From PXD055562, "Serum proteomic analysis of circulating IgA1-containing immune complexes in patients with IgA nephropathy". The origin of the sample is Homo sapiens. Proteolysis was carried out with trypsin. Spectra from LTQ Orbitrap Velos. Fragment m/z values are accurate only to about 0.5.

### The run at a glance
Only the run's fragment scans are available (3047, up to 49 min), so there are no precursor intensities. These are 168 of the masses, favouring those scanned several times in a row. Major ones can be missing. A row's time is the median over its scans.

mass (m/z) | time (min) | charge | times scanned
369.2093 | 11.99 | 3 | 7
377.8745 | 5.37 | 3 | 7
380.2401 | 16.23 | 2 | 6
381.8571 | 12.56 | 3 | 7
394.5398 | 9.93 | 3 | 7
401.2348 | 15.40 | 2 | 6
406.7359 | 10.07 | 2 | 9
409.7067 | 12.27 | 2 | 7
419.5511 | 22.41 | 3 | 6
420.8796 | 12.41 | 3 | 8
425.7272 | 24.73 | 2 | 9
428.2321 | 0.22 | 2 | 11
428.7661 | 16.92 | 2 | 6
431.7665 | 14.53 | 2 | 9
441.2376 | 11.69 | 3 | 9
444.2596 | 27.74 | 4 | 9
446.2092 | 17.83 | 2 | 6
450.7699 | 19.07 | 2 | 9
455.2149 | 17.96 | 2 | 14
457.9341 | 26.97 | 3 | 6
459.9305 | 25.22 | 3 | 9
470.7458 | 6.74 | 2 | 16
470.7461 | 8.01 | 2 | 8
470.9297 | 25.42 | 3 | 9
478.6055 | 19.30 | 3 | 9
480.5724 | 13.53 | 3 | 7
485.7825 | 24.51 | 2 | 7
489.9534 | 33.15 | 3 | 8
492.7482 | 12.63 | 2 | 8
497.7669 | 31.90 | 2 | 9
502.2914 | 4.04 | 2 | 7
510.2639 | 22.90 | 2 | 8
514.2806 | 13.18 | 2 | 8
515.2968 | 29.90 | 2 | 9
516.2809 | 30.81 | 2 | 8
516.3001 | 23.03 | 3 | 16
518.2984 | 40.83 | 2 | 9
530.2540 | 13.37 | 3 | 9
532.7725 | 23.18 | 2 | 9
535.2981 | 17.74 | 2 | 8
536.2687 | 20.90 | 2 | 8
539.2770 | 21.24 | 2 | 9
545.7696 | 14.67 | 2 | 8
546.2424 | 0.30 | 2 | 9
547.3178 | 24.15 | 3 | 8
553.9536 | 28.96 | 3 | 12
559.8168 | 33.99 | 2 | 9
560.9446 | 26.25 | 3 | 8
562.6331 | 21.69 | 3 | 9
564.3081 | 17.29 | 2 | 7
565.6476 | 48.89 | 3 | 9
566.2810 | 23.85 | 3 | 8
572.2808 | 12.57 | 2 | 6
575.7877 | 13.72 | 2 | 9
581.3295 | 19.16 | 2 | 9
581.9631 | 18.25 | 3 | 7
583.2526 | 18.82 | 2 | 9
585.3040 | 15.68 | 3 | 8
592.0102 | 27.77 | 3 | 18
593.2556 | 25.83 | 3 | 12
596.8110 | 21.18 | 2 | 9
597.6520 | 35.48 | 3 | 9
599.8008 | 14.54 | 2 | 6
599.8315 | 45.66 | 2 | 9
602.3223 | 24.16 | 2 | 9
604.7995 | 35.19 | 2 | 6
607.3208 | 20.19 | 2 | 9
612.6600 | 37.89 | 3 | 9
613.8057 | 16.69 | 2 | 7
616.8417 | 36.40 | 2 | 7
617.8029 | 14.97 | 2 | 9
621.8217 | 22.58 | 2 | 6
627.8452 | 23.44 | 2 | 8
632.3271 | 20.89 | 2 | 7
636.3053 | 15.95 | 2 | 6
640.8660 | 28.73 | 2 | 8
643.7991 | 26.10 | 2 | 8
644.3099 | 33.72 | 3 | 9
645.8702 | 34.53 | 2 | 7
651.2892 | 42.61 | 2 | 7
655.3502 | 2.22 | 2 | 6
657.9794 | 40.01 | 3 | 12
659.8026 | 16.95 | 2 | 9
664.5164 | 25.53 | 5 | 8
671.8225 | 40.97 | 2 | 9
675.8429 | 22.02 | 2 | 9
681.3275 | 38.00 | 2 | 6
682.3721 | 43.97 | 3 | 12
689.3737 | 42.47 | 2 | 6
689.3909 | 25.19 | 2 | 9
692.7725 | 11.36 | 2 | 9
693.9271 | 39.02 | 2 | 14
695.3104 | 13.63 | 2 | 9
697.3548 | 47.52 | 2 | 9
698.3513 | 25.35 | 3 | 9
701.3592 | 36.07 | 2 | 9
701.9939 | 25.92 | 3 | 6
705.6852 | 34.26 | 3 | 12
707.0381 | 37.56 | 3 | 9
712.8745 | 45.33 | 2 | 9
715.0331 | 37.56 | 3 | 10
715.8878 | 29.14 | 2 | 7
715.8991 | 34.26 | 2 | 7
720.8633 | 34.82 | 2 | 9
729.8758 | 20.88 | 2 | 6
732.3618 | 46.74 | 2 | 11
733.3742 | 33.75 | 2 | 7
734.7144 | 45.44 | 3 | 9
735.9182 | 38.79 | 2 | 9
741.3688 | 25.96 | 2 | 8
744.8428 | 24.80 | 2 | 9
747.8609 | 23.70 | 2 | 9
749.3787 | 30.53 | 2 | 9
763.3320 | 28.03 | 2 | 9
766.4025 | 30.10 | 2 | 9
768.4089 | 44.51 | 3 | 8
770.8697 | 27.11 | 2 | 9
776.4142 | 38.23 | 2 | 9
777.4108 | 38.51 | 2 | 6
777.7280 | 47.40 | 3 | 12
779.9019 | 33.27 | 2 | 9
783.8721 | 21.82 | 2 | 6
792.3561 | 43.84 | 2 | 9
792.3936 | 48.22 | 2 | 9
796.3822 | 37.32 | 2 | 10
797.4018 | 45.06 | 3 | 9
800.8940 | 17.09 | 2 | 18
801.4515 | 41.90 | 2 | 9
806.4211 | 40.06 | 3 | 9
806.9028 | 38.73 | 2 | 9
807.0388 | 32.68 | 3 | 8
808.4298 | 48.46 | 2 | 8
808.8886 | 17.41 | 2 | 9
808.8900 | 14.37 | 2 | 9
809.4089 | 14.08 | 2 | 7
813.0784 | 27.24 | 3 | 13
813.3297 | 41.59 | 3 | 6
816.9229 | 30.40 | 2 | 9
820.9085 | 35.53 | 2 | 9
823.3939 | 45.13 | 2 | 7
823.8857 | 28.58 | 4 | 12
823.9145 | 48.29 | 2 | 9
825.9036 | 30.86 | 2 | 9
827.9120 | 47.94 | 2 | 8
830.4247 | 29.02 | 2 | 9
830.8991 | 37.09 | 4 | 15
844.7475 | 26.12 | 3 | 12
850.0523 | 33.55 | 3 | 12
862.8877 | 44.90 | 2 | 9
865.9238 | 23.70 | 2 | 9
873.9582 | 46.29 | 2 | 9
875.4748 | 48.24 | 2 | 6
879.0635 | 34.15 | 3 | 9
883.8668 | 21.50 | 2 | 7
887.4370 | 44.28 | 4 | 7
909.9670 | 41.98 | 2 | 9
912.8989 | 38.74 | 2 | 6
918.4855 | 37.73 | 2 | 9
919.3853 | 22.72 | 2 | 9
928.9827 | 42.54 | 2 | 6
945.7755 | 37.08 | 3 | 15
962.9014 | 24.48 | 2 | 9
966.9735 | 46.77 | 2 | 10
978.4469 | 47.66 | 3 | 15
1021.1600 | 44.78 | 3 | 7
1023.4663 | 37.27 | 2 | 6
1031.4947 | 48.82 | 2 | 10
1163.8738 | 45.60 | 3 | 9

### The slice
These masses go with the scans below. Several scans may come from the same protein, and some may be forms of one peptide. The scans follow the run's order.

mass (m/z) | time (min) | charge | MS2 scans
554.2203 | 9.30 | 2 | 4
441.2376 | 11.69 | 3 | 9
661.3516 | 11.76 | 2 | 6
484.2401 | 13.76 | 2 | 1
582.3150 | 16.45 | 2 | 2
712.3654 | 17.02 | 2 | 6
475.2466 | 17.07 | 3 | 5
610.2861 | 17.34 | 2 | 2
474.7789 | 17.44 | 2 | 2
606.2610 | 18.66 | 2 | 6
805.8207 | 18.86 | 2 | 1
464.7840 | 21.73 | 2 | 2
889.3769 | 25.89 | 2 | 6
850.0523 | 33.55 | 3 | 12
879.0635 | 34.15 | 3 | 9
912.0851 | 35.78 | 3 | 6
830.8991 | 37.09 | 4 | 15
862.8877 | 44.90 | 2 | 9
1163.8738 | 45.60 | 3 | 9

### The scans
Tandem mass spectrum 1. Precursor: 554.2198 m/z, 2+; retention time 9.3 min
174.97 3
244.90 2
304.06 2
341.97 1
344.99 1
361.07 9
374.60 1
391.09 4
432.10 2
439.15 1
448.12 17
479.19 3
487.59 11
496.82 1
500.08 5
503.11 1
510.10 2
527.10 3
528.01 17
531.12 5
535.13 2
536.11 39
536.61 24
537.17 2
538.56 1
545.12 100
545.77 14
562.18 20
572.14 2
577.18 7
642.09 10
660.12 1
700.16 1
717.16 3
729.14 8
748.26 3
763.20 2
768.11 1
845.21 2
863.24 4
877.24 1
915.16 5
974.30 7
Shortlist:
  EDDWNSGER - 99%
Peak assignments: 545.12 [parent-18^2]; 562.18 [y5]; 528.01 [b4-18]; 448.12 [y4]; 642.09 [b5-18]; 361.07 [y3]; 729.14 [b6-18]; 915.16 [b8-18]; 863.24 [y7]; 174.97 [y1]; 748.26 [y6]; 845.21 [y7-18]; 244.90 [b2]; 304.06 [y2]; 660.12 [b5]; 341.97 [b3-18]

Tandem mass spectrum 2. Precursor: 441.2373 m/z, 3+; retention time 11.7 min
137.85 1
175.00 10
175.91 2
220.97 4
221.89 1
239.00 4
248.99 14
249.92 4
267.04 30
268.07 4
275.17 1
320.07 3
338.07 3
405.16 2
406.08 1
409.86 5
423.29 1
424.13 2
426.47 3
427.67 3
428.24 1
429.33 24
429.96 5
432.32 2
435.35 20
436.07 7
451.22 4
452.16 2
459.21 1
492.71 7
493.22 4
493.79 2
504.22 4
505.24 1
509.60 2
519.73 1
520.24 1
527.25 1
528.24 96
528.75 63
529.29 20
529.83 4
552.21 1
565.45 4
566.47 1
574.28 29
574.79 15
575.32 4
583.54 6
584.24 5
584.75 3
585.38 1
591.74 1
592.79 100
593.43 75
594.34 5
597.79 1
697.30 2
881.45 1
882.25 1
Shortlist:
  HEALPNRVTER - 99%
Peak assignments: 592.79 [y10^2]; 528.24 [y9^2]; 267.04 [b2]; 574.28 [b10^2]; 435.35 [parent-18^3]; 248.99 [b2-18]; 175.00 [y1]; 492.71 [y8^2]; 409.86 [b7^2]; 451.22 [b4]; 504.22 [y4]; 239.00 [a2]; 320.07 [b3-18]; 338.07 [b3]; 405.16 [y3]; 452.16 [b4+i]; 505.24 [y4+i]

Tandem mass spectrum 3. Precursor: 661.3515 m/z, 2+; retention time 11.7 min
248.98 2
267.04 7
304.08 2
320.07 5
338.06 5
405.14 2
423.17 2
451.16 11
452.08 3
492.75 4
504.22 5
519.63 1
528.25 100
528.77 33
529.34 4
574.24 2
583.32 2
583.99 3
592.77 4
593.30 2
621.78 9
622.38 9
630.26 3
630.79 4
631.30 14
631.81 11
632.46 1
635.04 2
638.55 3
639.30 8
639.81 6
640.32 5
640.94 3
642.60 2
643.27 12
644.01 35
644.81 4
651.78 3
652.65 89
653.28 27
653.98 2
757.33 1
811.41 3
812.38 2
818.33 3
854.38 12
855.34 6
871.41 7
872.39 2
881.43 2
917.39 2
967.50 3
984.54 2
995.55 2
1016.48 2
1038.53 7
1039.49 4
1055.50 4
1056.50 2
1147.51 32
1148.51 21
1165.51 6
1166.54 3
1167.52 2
Same neutral mass as scan 2, at another charge and at about the same time. Shared peaks include scan 2's b2, b3, b4, y3, y4, y8^2, y9^2 and y10^2.
Shortlist:
  HEALPNRVTER - 99%
Peak assignments: 528.25 [y9^2]; 652.65 [parent-18^2]; 1147.51 [b10]; 653.28 [parent-17^2]; 1148.51 [b10+i]; 854.38 [y7-17]; 643.27 [y5-17]; 451.16 [b4]; 871.41 [y7]; 267.04 [b2]; 1038.53 [y9-17]; 855.34 [y7-17+i]; 320.07 [b3-18]; 338.06 [b3]; 504.22 [y4]; 1055.50 [y9]; 1039.49 [y9-17+i]; 592.77 [y10^2]; 492.75 [y8^2]; 967.50 [y8-17]; 818.33 [b7]; 452.08 [b4+i]; 872.39 [y7+i]; 1056.50 [y9+i]; 304.08 [y2]; 423.17 [a4]; 405.14 [y3]; 917.39 [b8]

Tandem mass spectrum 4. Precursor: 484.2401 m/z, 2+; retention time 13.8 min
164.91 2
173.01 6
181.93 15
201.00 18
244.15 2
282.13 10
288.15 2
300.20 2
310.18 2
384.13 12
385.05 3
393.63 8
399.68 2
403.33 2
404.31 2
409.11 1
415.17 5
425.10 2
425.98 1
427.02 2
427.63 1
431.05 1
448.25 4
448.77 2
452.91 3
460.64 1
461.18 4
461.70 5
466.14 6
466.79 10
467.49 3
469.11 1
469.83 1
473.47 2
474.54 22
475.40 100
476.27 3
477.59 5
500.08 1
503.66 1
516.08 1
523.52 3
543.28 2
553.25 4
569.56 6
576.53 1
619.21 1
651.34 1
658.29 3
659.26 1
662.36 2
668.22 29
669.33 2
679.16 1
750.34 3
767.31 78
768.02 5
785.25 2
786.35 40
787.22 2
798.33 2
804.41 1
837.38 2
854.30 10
Shortlist:
  LSVDKDQY - 99%
Peak assignments: 475.40 [parent-18^2]; 767.31 [y6]; 786.35 [b7]; 668.22 [y5]; 201.00 [b2]; 181.93 [y1]; 384.13 [y6^2]; 282.13 [b3-18]; 854.30 [y7]; 393.63 [b7^2]; 173.01 [a2]; 415.17 [b4]; 553.25 [y4]; 658.29 [b6]; 750.34 [y6-17]; 669.33 [y5+i]; 787.22 [b7+i]; 300.20 [b3]; 837.38 [y7-17]; 659.26 [b6+i]

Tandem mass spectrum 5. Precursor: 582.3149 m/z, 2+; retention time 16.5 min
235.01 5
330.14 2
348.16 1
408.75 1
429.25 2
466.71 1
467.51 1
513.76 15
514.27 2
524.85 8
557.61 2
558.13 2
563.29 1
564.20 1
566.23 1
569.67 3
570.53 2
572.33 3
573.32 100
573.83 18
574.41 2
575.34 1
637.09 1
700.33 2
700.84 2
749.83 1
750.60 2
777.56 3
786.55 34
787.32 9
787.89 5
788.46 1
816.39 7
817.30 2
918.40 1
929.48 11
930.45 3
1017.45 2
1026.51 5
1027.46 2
Shortlist:
  HPLPQCEIVK - 99%
Peak assignments: 513.76 [y9^2]; 929.48 [y8]; 816.39 [y7]; 235.01 [b2]; 1026.51 [y9]; 930.45 [y8+i]; 330.14 [b3-18]; 817.30 [y7+i]; 1017.45 [b9]; 1027.46 [y9+i]; 918.40 [b8]

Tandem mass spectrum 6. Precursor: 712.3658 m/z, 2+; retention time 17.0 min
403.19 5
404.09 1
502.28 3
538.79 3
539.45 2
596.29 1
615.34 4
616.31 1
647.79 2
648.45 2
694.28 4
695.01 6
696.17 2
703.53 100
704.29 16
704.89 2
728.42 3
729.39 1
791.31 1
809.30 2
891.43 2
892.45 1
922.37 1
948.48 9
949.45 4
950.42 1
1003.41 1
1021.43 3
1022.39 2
Shortlist:
  ECDKGYILVGQAK - 99%
Peak assignments: 703.53 [parent-18^2]; 948.48 [y9]; 403.19 [y4]; 949.45 [y9+i]; 615.34 [y6]; 1021.43 [b9]; 728.42 [y7]; 502.28 [y5]; 538.79 [y10^2]; 809.30 [b7]; 1022.39 [b9+i]; 616.31 [y6+i]; 791.31 [b7-18]; 922.37 [b8]; 404.09 [y4+i]; 729.39 [y7+i]

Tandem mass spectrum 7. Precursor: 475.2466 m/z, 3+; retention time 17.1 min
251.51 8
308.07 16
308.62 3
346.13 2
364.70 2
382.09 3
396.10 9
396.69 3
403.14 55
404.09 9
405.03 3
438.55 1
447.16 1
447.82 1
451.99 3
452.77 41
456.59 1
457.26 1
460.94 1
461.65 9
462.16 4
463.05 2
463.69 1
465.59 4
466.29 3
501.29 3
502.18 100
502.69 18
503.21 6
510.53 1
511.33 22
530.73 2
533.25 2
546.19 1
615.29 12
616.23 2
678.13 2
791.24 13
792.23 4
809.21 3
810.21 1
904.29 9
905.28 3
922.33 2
Same neutral mass as scan 6, in a different charge state and at about the same time. Recurring here: that scan's b7, b8, y4, y5 and y6.
Shortlist:
  ECDKGYILVGQAK - 99%
Peak assignments: 502.18 [y5]; 403.14 [y4]; 452.77 [b8-18^2]; 511.33 [b9^2]; 502.69 [b9-17^2 or b9-18^2]; 308.07 [y6^2]; 791.24 [b7-18]; 615.29 [y6]; 461.65 [b8^2]; 404.09 [y4+i]; 396.10 [b7-18^2]; 904.29 [b8-18]; 251.51 [y5^2]; 905.28 [b8-18+i]; 809.21 [b7]; 678.13 [b6-18]; 364.70 [y7^2]; 616.23 [y6+i]; 922.33 [b8]; 810.21 [b7+i]

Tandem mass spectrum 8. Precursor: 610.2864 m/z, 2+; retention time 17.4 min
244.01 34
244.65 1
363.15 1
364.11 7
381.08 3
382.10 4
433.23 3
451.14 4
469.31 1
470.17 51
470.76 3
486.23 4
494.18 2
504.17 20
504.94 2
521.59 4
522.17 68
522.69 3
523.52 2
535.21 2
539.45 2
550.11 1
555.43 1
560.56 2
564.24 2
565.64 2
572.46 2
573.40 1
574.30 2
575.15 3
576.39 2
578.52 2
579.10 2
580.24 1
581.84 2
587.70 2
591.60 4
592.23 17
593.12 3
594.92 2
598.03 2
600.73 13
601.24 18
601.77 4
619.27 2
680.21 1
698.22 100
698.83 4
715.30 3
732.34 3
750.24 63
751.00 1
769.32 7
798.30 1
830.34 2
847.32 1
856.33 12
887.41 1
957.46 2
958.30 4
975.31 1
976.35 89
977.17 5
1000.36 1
Shortlist:
  YVTSAPMPEPQ - 99%
Peak assignments: 698.22 [y6]; 976.35 [b9]; 522.17 [b5]; 750.24 [b7]; 470.17 [y4]; 244.01 [y2]; 504.17 [b5-18]; 856.33 [y8]; 769.32 [y7]; 364.11 [b3]; 977.17 [b9+i]; 451.14 [b4]; 958.30 [b9-18]; 433.23 [b4-18]; 732.34 [b7-18]; 494.18 [a5]; 619.27 [b6]

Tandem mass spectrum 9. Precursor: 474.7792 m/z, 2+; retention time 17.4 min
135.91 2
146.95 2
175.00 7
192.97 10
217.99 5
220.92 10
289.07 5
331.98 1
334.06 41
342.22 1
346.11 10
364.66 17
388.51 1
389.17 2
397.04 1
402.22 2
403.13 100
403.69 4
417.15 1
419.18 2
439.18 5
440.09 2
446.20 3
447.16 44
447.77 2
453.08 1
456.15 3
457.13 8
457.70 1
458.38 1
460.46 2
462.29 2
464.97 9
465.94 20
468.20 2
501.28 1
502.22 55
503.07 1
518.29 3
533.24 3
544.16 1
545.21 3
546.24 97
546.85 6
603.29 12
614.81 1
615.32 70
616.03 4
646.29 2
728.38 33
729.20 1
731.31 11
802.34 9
Against scan 6, this peptide measures about 475.17 Da lighter. The peaks in common include scan 6's y4, y5, y6 and y7. Moved by the same mass: that scan's b7 to 334.06 (b3 here), b8 to 447.16 (b4 here), b9 to 546.24 (b5 here).
Shortlist:
  GYILVGQAK - 99%
Peak assignments: 403.13 [y4]; 546.24 [b5]; 615.32 [y6]; 502.22 [y5]; 447.16 [b4]; 334.06 [b3]; 728.38 [y7]; 465.94 [parent-18^2]; 364.66 [y7^2]; 603.29 [b6]; 731.31 [b7]; 346.11 [y3]; 192.97 [a2]; 220.92 [b2]; 802.34 [b8]; 217.99 [y2]; 518.29 [a5]; 446.20 [y8^2]; 419.18 [a4]; 503.07 [y5+i]; 729.20 [y7+i]

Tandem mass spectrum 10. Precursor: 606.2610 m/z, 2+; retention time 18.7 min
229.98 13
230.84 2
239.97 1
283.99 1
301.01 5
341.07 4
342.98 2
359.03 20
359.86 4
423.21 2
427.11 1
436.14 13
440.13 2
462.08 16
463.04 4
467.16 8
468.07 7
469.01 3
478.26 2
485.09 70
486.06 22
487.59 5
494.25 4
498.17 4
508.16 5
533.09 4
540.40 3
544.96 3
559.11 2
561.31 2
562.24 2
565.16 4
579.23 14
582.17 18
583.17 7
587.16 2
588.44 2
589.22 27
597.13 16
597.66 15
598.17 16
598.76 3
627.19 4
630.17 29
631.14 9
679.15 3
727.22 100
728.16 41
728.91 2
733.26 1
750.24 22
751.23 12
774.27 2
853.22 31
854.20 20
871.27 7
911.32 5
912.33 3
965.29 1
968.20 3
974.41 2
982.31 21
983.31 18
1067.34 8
Shortlist:
  WNPSPPACEPN - 99%
Peak assignments: 727.22 [y7]; 485.09 [b4]; 728.16 [y7+i]; 853.22 [b8]; 630.17 [y6]; 486.06 [b4+i]; 750.24 [b7]; 982.31 [b9]; 359.03 [y3]; 854.20 [b8+i]; 582.17 [b5]; 598.17 [parent-17^2]; 462.08 [y4]; 597.13 [parent-18^2]; 229.98 [y2]; 751.23 [b7+i]; 631.14 [y6+i]; 467.16 [b4-18]; 583.17 [b5+i]; 301.01 [b2]; 911.32 [y9]; 341.07 [y3-18]; 565.16 [b5-17]; 463.04 [y4+i]; 533.09 [y5]; 359.86 [y3+i]; 679.15 [b6]; 912.33 [y9+i]; 283.99 [b2-17]; 965.29 [b9-17]; 733.26 [b7-17]

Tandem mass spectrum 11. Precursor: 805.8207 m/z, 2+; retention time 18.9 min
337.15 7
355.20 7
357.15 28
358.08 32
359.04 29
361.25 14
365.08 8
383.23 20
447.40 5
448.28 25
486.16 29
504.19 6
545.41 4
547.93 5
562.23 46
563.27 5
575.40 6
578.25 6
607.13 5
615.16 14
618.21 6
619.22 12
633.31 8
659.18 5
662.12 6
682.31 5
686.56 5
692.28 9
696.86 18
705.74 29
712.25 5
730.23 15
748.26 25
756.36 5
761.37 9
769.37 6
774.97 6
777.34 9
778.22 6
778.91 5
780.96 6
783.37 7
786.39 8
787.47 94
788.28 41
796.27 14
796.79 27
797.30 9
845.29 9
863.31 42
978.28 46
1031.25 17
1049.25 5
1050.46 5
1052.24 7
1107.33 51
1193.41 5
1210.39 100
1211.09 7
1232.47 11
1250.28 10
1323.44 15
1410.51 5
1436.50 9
Against scan 1, this peptide measures about 503.20 Da heavier. The peaks in common include scan 1's y3, y4, y5 and y7.
Shortlist:
  EASICEDDWNSGER - 99%
Peak assignments: 1210.39 [y10]; 1107.33 [y9]; 978.28 [y8]; 562.23 [y5]; 863.31 [y7]; 705.74 [y12^2]; 486.16 [b5-18]; 796.79 [parent-18^2]; 448.28 [y4]; 748.26 [y6 or b7]; 383.23 [b4-18]; 696.86 [y12-18^2]; 1031.25 [b9-18]; 1323.44 [y11]; 730.23 [b7-18 or y6-18]; 615.16 [b6-18]; 361.25 [y3]; 1232.47 [b11-18]; 1250.28 [b11]; 1436.50 [b13]; 845.29 [b8-18 or y7-18]; 633.31 [b6]; 662.12 [y11^2]; 504.19 [b5]; 563.27 [y5+i]; 1049.25 [b9]; 1410.51 [y12]; 1193.41 [y10-17]

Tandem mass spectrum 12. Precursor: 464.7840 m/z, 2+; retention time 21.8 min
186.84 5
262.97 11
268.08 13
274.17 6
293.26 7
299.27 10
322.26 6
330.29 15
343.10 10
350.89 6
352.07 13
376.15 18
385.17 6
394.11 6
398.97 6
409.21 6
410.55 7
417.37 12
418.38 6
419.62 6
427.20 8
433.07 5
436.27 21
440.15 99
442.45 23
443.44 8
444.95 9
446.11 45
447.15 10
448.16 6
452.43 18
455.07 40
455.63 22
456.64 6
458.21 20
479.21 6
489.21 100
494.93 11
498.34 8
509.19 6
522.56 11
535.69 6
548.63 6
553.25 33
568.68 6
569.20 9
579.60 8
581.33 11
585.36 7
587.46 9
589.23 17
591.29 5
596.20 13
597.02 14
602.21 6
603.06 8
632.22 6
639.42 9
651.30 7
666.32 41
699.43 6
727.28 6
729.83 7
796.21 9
Shortlist:
  VYLLPPAR - 95%
Peak assignments: 489.21 [b4]; 440.15 [y4]; 666.32 [y6]; 553.25 [y5]; 455.63 [parent-18^2]; 376.15 [b3]; 262.97 [b2]; 343.10 [y3]

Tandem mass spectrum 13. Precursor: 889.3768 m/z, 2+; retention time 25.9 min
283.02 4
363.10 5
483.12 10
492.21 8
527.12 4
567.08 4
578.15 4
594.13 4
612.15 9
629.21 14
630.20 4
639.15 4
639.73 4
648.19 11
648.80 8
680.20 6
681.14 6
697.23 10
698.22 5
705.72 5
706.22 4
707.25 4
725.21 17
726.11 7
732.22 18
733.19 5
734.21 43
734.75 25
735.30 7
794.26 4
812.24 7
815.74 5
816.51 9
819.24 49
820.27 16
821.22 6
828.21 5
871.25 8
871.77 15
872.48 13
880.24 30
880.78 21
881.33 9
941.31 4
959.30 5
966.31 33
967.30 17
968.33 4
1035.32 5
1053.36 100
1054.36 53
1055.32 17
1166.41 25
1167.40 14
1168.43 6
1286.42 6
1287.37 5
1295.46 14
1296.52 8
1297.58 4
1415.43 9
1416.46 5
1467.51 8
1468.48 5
Shortlist:
  FYGDEISFSCHETSR - 99%
Peak assignments: 1053.36 [y9]; 1054.36 [y9+i]; 819.24 [y7]; 734.21 [y13^2]; 966.31 [y8]; 880.24 [parent-18^2]; 1166.41 [y10]; 732.22 [y6]; 725.21 [b6]; 967.30 [y8+i]; 820.27 [y7+i]; 1167.40 [y10+i]; 629.21 [y5]; 1295.46 [y11]; 648.19 [y11^2]; 483.12 [b4]; 697.23 [a6]; 1415.43 [b12]; 612.15 [b5]; 1467.51 [y13]; 1296.52 [y11+i]; 492.21 [y4]; 726.11 [b6+i]; 812.24 [b7]; 1286.42 [b11]; 363.10 [y3]; 959.30 [b8]; 815.74 [y14^2]; 733.19 [y6+i]; 1468.48 [y13+i]; 1287.37 [b11+i]; 1416.46 [b12+i]; 705.72 [y12^2]; 1035.32 [y9-18]; 707.25 [b6-18]; 941.31 [b8-18]; 630.20 [y5+i]; 794.26 [b7-18]; 639.15 [y11-18^2]; 594.13 [b5-18]; 527.12 [y9^2]; 283.02 [a2]

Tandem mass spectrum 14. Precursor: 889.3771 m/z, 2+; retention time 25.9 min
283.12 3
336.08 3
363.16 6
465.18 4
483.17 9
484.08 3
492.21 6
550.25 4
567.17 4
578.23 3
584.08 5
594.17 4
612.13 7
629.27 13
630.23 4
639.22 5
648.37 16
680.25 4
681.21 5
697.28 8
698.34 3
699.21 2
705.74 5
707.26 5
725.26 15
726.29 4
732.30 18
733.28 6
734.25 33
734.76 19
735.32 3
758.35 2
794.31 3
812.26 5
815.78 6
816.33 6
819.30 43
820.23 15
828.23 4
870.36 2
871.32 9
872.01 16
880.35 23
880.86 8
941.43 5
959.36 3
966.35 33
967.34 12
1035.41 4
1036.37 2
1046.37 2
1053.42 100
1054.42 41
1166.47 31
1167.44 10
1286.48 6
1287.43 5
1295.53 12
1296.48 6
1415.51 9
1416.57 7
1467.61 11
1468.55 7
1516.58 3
The same precursor as scan 13 and at about the same time. The peaks in common include that scan's y9, y10, y11, y11^2, y12^2, y13, y13^2 and y14^2.
Shortlist:
  FYGDEISFSCHETSR - 99%
Peak assignments: 1053.42 [y9]; 819.30 [y7]; 1054.42 [y9+i]; 966.35 [y8]; 734.25 [y13^2]; 1166.47 [y10]; 880.35 [parent-18^2]; 732.30 [y6]; 648.37 [y11^2]; 725.26 [b6]; 820.23 [y7+i]; 629.27 [y5]; 967.34 [y8+i]; 1295.53 [y11]; 1467.61 [y13]; 1167.44 [y10+i]; 483.17 [b4]; 1415.51 [b12]; 697.28 [a6]; 1468.55 [y13+i]; 612.13 [b5]; 1416.57 [b12+i]; 815.78 [y14^2]; 363.16 [y3]; 492.21 [y4]; 733.28 [y6+i]; 1286.48 [b11]; 1296.48 [y11+i]; 705.74 [y12^2]; 707.26 [b6-18]; 1287.43 [b11+i]; 941.43 [b8-18]; 812.26 [b7]; 1035.41 [y9-18]; 594.17 [b5-18]; 630.23 [y5+i]; 726.29 [b6+i]; 465.18 [b4-18]; 484.08 [b4+i]; 959.36 [b8]; 283.12 [a2]; 794.31 [b7-18]; 1516.58 [b13]; 1046.37 [b9]

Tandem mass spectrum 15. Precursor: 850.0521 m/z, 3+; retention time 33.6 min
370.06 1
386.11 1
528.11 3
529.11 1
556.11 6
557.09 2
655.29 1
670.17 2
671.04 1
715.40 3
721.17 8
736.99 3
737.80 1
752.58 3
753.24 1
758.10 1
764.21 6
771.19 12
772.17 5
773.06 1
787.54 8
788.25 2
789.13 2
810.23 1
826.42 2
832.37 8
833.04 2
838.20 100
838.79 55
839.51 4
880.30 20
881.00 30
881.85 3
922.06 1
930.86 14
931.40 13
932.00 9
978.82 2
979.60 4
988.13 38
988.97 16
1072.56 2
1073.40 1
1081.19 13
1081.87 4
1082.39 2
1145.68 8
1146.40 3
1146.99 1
Shortlist:
  EEEWNTGETYTCVVAHEALPNR - 90%
Peak assignments: 988.13 [y18^2]; 880.30 [y16^2]; 930.86 [y17^2]; 1081.19 [y19^2]; 771.19 [b6-18]; 787.54 [y14^2]; 1145.68 [y20^2]; 721.17 [y19^3]; 764.21 [y20^3]; 556.11 [b4-18]; 772.17 [b6-18+i]; 1081.87 [b19^2]; 736.99 [y13^2]; 670.17 [b5-18]; 557.09 [b4-18+i]; 671.04 [b5-18+i]

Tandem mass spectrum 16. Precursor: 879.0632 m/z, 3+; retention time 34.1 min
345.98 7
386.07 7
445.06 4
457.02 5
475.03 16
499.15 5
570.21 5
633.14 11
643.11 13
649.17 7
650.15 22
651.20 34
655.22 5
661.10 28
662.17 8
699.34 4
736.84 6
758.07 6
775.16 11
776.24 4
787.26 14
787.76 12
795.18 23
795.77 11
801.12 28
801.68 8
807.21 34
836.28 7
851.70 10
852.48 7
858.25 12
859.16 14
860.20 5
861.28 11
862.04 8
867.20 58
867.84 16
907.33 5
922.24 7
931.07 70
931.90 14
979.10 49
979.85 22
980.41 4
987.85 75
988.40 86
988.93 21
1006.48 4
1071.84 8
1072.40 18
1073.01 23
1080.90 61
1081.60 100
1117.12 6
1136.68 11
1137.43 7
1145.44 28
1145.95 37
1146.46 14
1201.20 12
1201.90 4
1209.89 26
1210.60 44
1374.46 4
Compared with scan 15, this peptide measures about 87.03 Da heavier. Shared peaks include that scan's y13^2, y14^2, y17^2, y18^2, y19^2 and y20^2.
Shortlist:
  SEEEWNTGETYTCVVAHEALPNR - 99%
Peak assignments: 988.40 [y18^2]; 931.07 [y17^2]; 1080.90 [y19^2]; 979.10 [y18-18^2]; 1145.95 [y20^2]; 807.21 [y21^3]; 661.10 [b5]; 1209.89 [y21^2]; 475.03 [b4]; 787.26 [y14^2]; 643.11 [b5-18]; 858.25 [b7-18]; 1201.20 [y21-18^2]; 1136.68 [y20-18^2]; 775.16 [b6]; 851.70 [y15^2]; 662.17 [b5+i]; 386.07 [y3]; 836.28 [y7]; 345.98 [b3]; 736.84 [y13^2]; 907.33 [y8]; 570.21 [y5]; 457.02 [b4-18]; 499.15 [y4]; 699.34 [y6]; 1006.48 [y9]; 776.24 [b6+i]

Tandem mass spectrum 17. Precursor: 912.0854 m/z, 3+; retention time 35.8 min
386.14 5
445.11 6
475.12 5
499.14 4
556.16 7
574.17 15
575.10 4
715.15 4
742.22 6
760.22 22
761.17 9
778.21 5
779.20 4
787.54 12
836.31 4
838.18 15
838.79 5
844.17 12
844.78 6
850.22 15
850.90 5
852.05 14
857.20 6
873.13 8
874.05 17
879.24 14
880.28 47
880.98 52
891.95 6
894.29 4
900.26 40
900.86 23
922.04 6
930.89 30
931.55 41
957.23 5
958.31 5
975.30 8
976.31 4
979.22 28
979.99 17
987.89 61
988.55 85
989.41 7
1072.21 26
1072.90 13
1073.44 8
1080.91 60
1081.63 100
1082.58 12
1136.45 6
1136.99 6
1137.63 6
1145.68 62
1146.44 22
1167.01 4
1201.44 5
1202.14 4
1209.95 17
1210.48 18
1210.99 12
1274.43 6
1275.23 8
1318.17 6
Relative to scan 16, this peptide measures about 99.07 Da heavier. Recurring here: that scan's y3, y4, y7, y14^2, y15^2, y17^2, y19^2 and y20^2. Moved by the same mass: that scan's b3 to 445.11 (b4 here), b4 to 574.17 (b5 here), b5 to 760.22 (b6 here), b6 to 874.05 (b7 here).
Shortlist:
  VSEEEWNTGETYTCVVAHEALPNR - 99%
Peak assignments: 1145.68 [y20^2]; 987.89 [y18^2]; 1080.91 [y19^2]; 880.28 [y16^2]; 930.89 [y17^2]; 760.22 [b6]; 1210.48 [y21^2]; 874.05 [b7]; 574.17 [b5]; 850.22 [y22^3]; 852.05 [y15^2]; 879.24 [y23^3]; 787.54 [y14^2]; 761.17 [b6+i]; 975.30 [b8]; 556.16 [b5-18]; 742.22 [b6-18]; 1274.43 [y22^2]; 1318.17 [y23^2]; 857.20 [b7-17]; 445.11 [b4]; 386.14 [y3]; 958.31 [b8-17]; 957.23 [b8-18]; 836.31 [y7]; 499.14 [y4]; 976.31 [b8+i]; 575.10 [b5+i]

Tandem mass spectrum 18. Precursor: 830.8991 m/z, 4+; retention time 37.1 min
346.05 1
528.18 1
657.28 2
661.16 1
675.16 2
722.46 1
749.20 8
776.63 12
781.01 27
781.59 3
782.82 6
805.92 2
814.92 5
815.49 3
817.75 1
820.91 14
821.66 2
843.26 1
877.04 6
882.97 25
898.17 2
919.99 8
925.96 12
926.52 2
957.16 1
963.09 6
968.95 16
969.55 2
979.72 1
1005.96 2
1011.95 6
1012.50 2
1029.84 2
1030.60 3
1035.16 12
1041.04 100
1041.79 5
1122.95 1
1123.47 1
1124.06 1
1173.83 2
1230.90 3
Shortlist:
  TVSEEEWNTGETYTCVVAHEALPNRVTER - 90%
Peak assignments: 1041.04 [y27^3]; 882.97 [y23^3]; 968.95 [y25^3]; 820.91 [y22^3]; 925.96 [y24^3]; 1035.16 [y27-18^3 or y27-17^3]; 749.20 [y20^3]; 1011.95 [y26^3]; 782.82 [y21^3]; 1230.90 [y22^2]; 898.17 [y16^2]; 1173.83 [y21^2]

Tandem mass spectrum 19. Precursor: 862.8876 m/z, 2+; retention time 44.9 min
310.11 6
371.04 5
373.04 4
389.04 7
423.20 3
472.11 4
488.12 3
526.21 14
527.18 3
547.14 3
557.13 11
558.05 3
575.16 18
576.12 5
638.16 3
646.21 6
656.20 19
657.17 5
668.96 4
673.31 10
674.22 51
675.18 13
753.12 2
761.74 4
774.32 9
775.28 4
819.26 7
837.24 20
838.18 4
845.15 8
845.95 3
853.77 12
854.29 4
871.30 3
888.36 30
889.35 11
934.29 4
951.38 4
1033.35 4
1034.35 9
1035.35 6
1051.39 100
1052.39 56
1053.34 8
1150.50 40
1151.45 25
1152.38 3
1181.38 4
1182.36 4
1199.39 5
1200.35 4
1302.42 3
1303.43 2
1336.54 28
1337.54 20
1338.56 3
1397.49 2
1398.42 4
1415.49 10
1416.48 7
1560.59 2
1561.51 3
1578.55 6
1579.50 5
Shortlist:
  SDGEWVYNTFCIYK - 99%
Peak assignments: 1051.39 [y8]; 674.22 [b6]; 1150.50 [y9]; 888.36 [y7]; 1336.54 [y10]; 1151.45 [y9+i]; 1337.54 [y10+i]; 837.24 [b7]; 656.20 [b6-18]; 575.16 [b5]; 526.21 [y4]; 675.18 [b6+i]; 853.77 [parent-18^2]; 889.35 [y7+i]; 557.13 [b5-18]; 673.31 [y5]; 1415.49 [b12]; 774.32 [y6]; 1034.35 [b9-18]; 1416.48 [b12+i]; 389.04 [b4]; 310.11 [y2]; 1578.55 [b13]; 646.21 [a6]; 1579.50 [b13+i]; 1199.39 [b10]; 576.12 [b5+i]; 371.04 [b4-18]; 838.18 [b7+i]; 668.96 [y10^2]; 1033.35 [y8-18]; 951.38 [b8]; 1398.42 [b12-17]; 761.74 [y12^2]; 934.29 [b8-17]; 775.28 [y6+i]; 1181.38 [b10-18]; 1182.36 [b10-17]; 1200.35 [b10+i]; 423.20 [y3]; 1561.51 [b13-17]; 558.05 [b5-18+i]; 527.18 [y4+i]; 547.14 [a5]; 1302.42 [b11]; 871.30 [y7-17]; 1397.49 [b12-18]; 1303.43 [b11+i]; 1560.59 [b13-18]

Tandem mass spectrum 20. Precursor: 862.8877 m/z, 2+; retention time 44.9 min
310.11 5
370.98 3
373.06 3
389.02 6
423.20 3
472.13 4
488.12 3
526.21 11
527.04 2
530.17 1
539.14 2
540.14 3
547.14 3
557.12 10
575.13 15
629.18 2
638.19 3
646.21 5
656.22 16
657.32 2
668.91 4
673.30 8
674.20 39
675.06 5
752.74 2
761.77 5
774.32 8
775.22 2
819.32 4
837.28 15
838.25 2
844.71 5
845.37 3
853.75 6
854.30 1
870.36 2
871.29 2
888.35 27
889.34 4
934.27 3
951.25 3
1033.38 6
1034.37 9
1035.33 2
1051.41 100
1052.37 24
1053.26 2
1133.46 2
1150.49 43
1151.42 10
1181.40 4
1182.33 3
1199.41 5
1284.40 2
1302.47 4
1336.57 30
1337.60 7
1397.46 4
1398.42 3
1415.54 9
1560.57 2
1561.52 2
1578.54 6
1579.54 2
The same precursor as scan 19 and at about the same time. Recurring here: scan 19's y5, y6, y7, y8, y9, y10, y10^2 and y12^2.
Shortlist:
  SDGEWVYNTFCIYK - 99%
Peak assignments: 1051.41 [y8]; 1150.49 [y9]; 674.20 [b6]; 1336.57 [y10]; 888.35 [y7]; 1052.37 [b9]; 656.22 [b6-18 or y5-17]; 575.13 [b5]; 837.28 [b7]; 526.21 [y4]; 1151.42 [y9+i]; 557.12 [b5-18]; 1415.54 [b12]; 1034.37 [b9-18 or y8-17]; 673.30 [y5]; 774.32 [y6]; 1337.60 [y10+i]; 389.02 [b4]; 853.75 [parent-18^2]; 1033.38 [y8-18]; 1578.54 [b13]; 646.21 [a6]; 675.06 [b6+i]; 761.77 [y12^2]; 1199.41 [b10]; 310.11 [y2]; 1397.46 [b12-18]; 1181.40 [b10-18]; 1302.47 [b11]; 668.91 [y10^2]; 889.34 [y7+i]; 370.98 [b4-18]; 423.20 [y3]; 951.25 [b8]; 934.27 [b8-17]; 547.14 [a5]; 1561.52 [b13-17]; 870.36 [y7-18]; 527.04 [y4+i]; 1284.40 [b11-18]; 775.22 [y6+i]; 1133.46 [y9-17]; 1053.26 [b9+i]; 1579.54 [b13+i]; 1560.57 [b13-18]; 838.25 [b7+i]

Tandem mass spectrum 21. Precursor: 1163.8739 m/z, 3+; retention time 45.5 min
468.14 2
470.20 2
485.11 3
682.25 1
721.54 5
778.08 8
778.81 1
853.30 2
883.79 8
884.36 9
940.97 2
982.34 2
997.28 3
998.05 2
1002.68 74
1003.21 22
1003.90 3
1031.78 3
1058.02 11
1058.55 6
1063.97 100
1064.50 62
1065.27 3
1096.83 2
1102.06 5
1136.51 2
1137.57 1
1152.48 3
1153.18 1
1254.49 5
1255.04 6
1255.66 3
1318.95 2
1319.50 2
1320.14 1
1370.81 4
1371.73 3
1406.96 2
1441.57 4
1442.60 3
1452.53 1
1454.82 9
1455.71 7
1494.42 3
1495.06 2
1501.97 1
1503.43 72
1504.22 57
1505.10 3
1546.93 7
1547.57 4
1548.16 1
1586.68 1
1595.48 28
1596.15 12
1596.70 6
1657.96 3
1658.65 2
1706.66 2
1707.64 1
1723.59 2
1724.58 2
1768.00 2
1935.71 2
Shortlist:
  WNPSPPACEPNSCINLPDIPHASWETYPRPT - 90%
Peak assignments: 1063.97 [y29^3]; 1002.68 [y27^3]; 1503.43 [y27^2]; 1064.50 [b20-18^2]; 1595.48 [y29^2]; 1058.02 [y29-18^3]; 1454.82 [y26^2]; 884.36 [y15^2]; 778.08 [y13^2]; 1546.93 [y28^2]; 1102.06 [y30^3]; 1254.49 [y22^2]; 721.54 [y12^2]; 1441.57 [y12]; 1370.81 [y24^2]; 1442.60 [y12+i]; 485.11 [b4]; 1494.42 [y27-18^2]; 470.20 [y4]; 1319.50 [y23^2]; 468.14 [b4-17]; 1935.71 [b18]; 853.30 [b8]

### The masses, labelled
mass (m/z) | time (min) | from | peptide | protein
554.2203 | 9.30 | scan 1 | EDDWNSGER | IGHM
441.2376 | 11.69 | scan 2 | HEALPNRVTER | IGHM (or a close relative)
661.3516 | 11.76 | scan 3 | HEALPNRVTER | IGHM (or a close relative)
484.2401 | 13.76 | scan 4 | LSVDKDQY | C4BPA
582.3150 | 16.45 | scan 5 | HPLPQCEIVK | C4BPA
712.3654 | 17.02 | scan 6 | ECDKGYILVGQAK | C4BPA
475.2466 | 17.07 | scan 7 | ECDKGYILVGQAK | C4BPA
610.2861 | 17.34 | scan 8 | YVTSAPMPEPQ | IGHM (or a close relative)
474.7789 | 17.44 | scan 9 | GYILVGQAK | C4BPA
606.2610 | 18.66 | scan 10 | WNPSPPACEPN | C4BPA
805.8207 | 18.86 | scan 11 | EASICEDDWNSGER | IGHM
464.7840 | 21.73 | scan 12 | VYLLPPAR | IGHM (or a close relative)
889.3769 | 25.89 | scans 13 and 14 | FYGDEISFSCHETSR | C4BPA
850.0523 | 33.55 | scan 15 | EEEWNTGETYTCVVAHEALPNR | IGHM
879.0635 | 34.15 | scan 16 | SEEEWNTGETYTCVVAHEALPNR | IGHM
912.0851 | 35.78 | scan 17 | VSEEEWNTGETYTCVVAHEALPNR | IGHM
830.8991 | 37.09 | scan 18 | TVSEEEWNTGETYTCVVAHEALPNRVTER | IGHM
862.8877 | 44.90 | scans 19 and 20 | SDGEWVYNTFCIYK | C4BPA
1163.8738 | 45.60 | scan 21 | WNPSPPACEPNSCINLPDIPHASWETYPRPT | C4BPA

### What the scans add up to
- Scans 1, 2, 3, 8, 11, 12, 15, 16, 17 and 18: 9 peptides of Immunoglobulin heavy constant mu (IGHM, P01871). These scans cover residues 287-300, 331-338, 377-387 and 399-427 of its 474 residues. 3 of the peptides could also come from a close relative.
- Scans 4, 5, 6, 7, 9, 10, 13, 14, 19, 20 and 21: 8 peptides of C4b-binding protein alpha chain (C4BPA, P04003). These scans cover residues 98-111, 165-174, 287-317, 390-404, 453-465 and 494-501 of its 597 residues.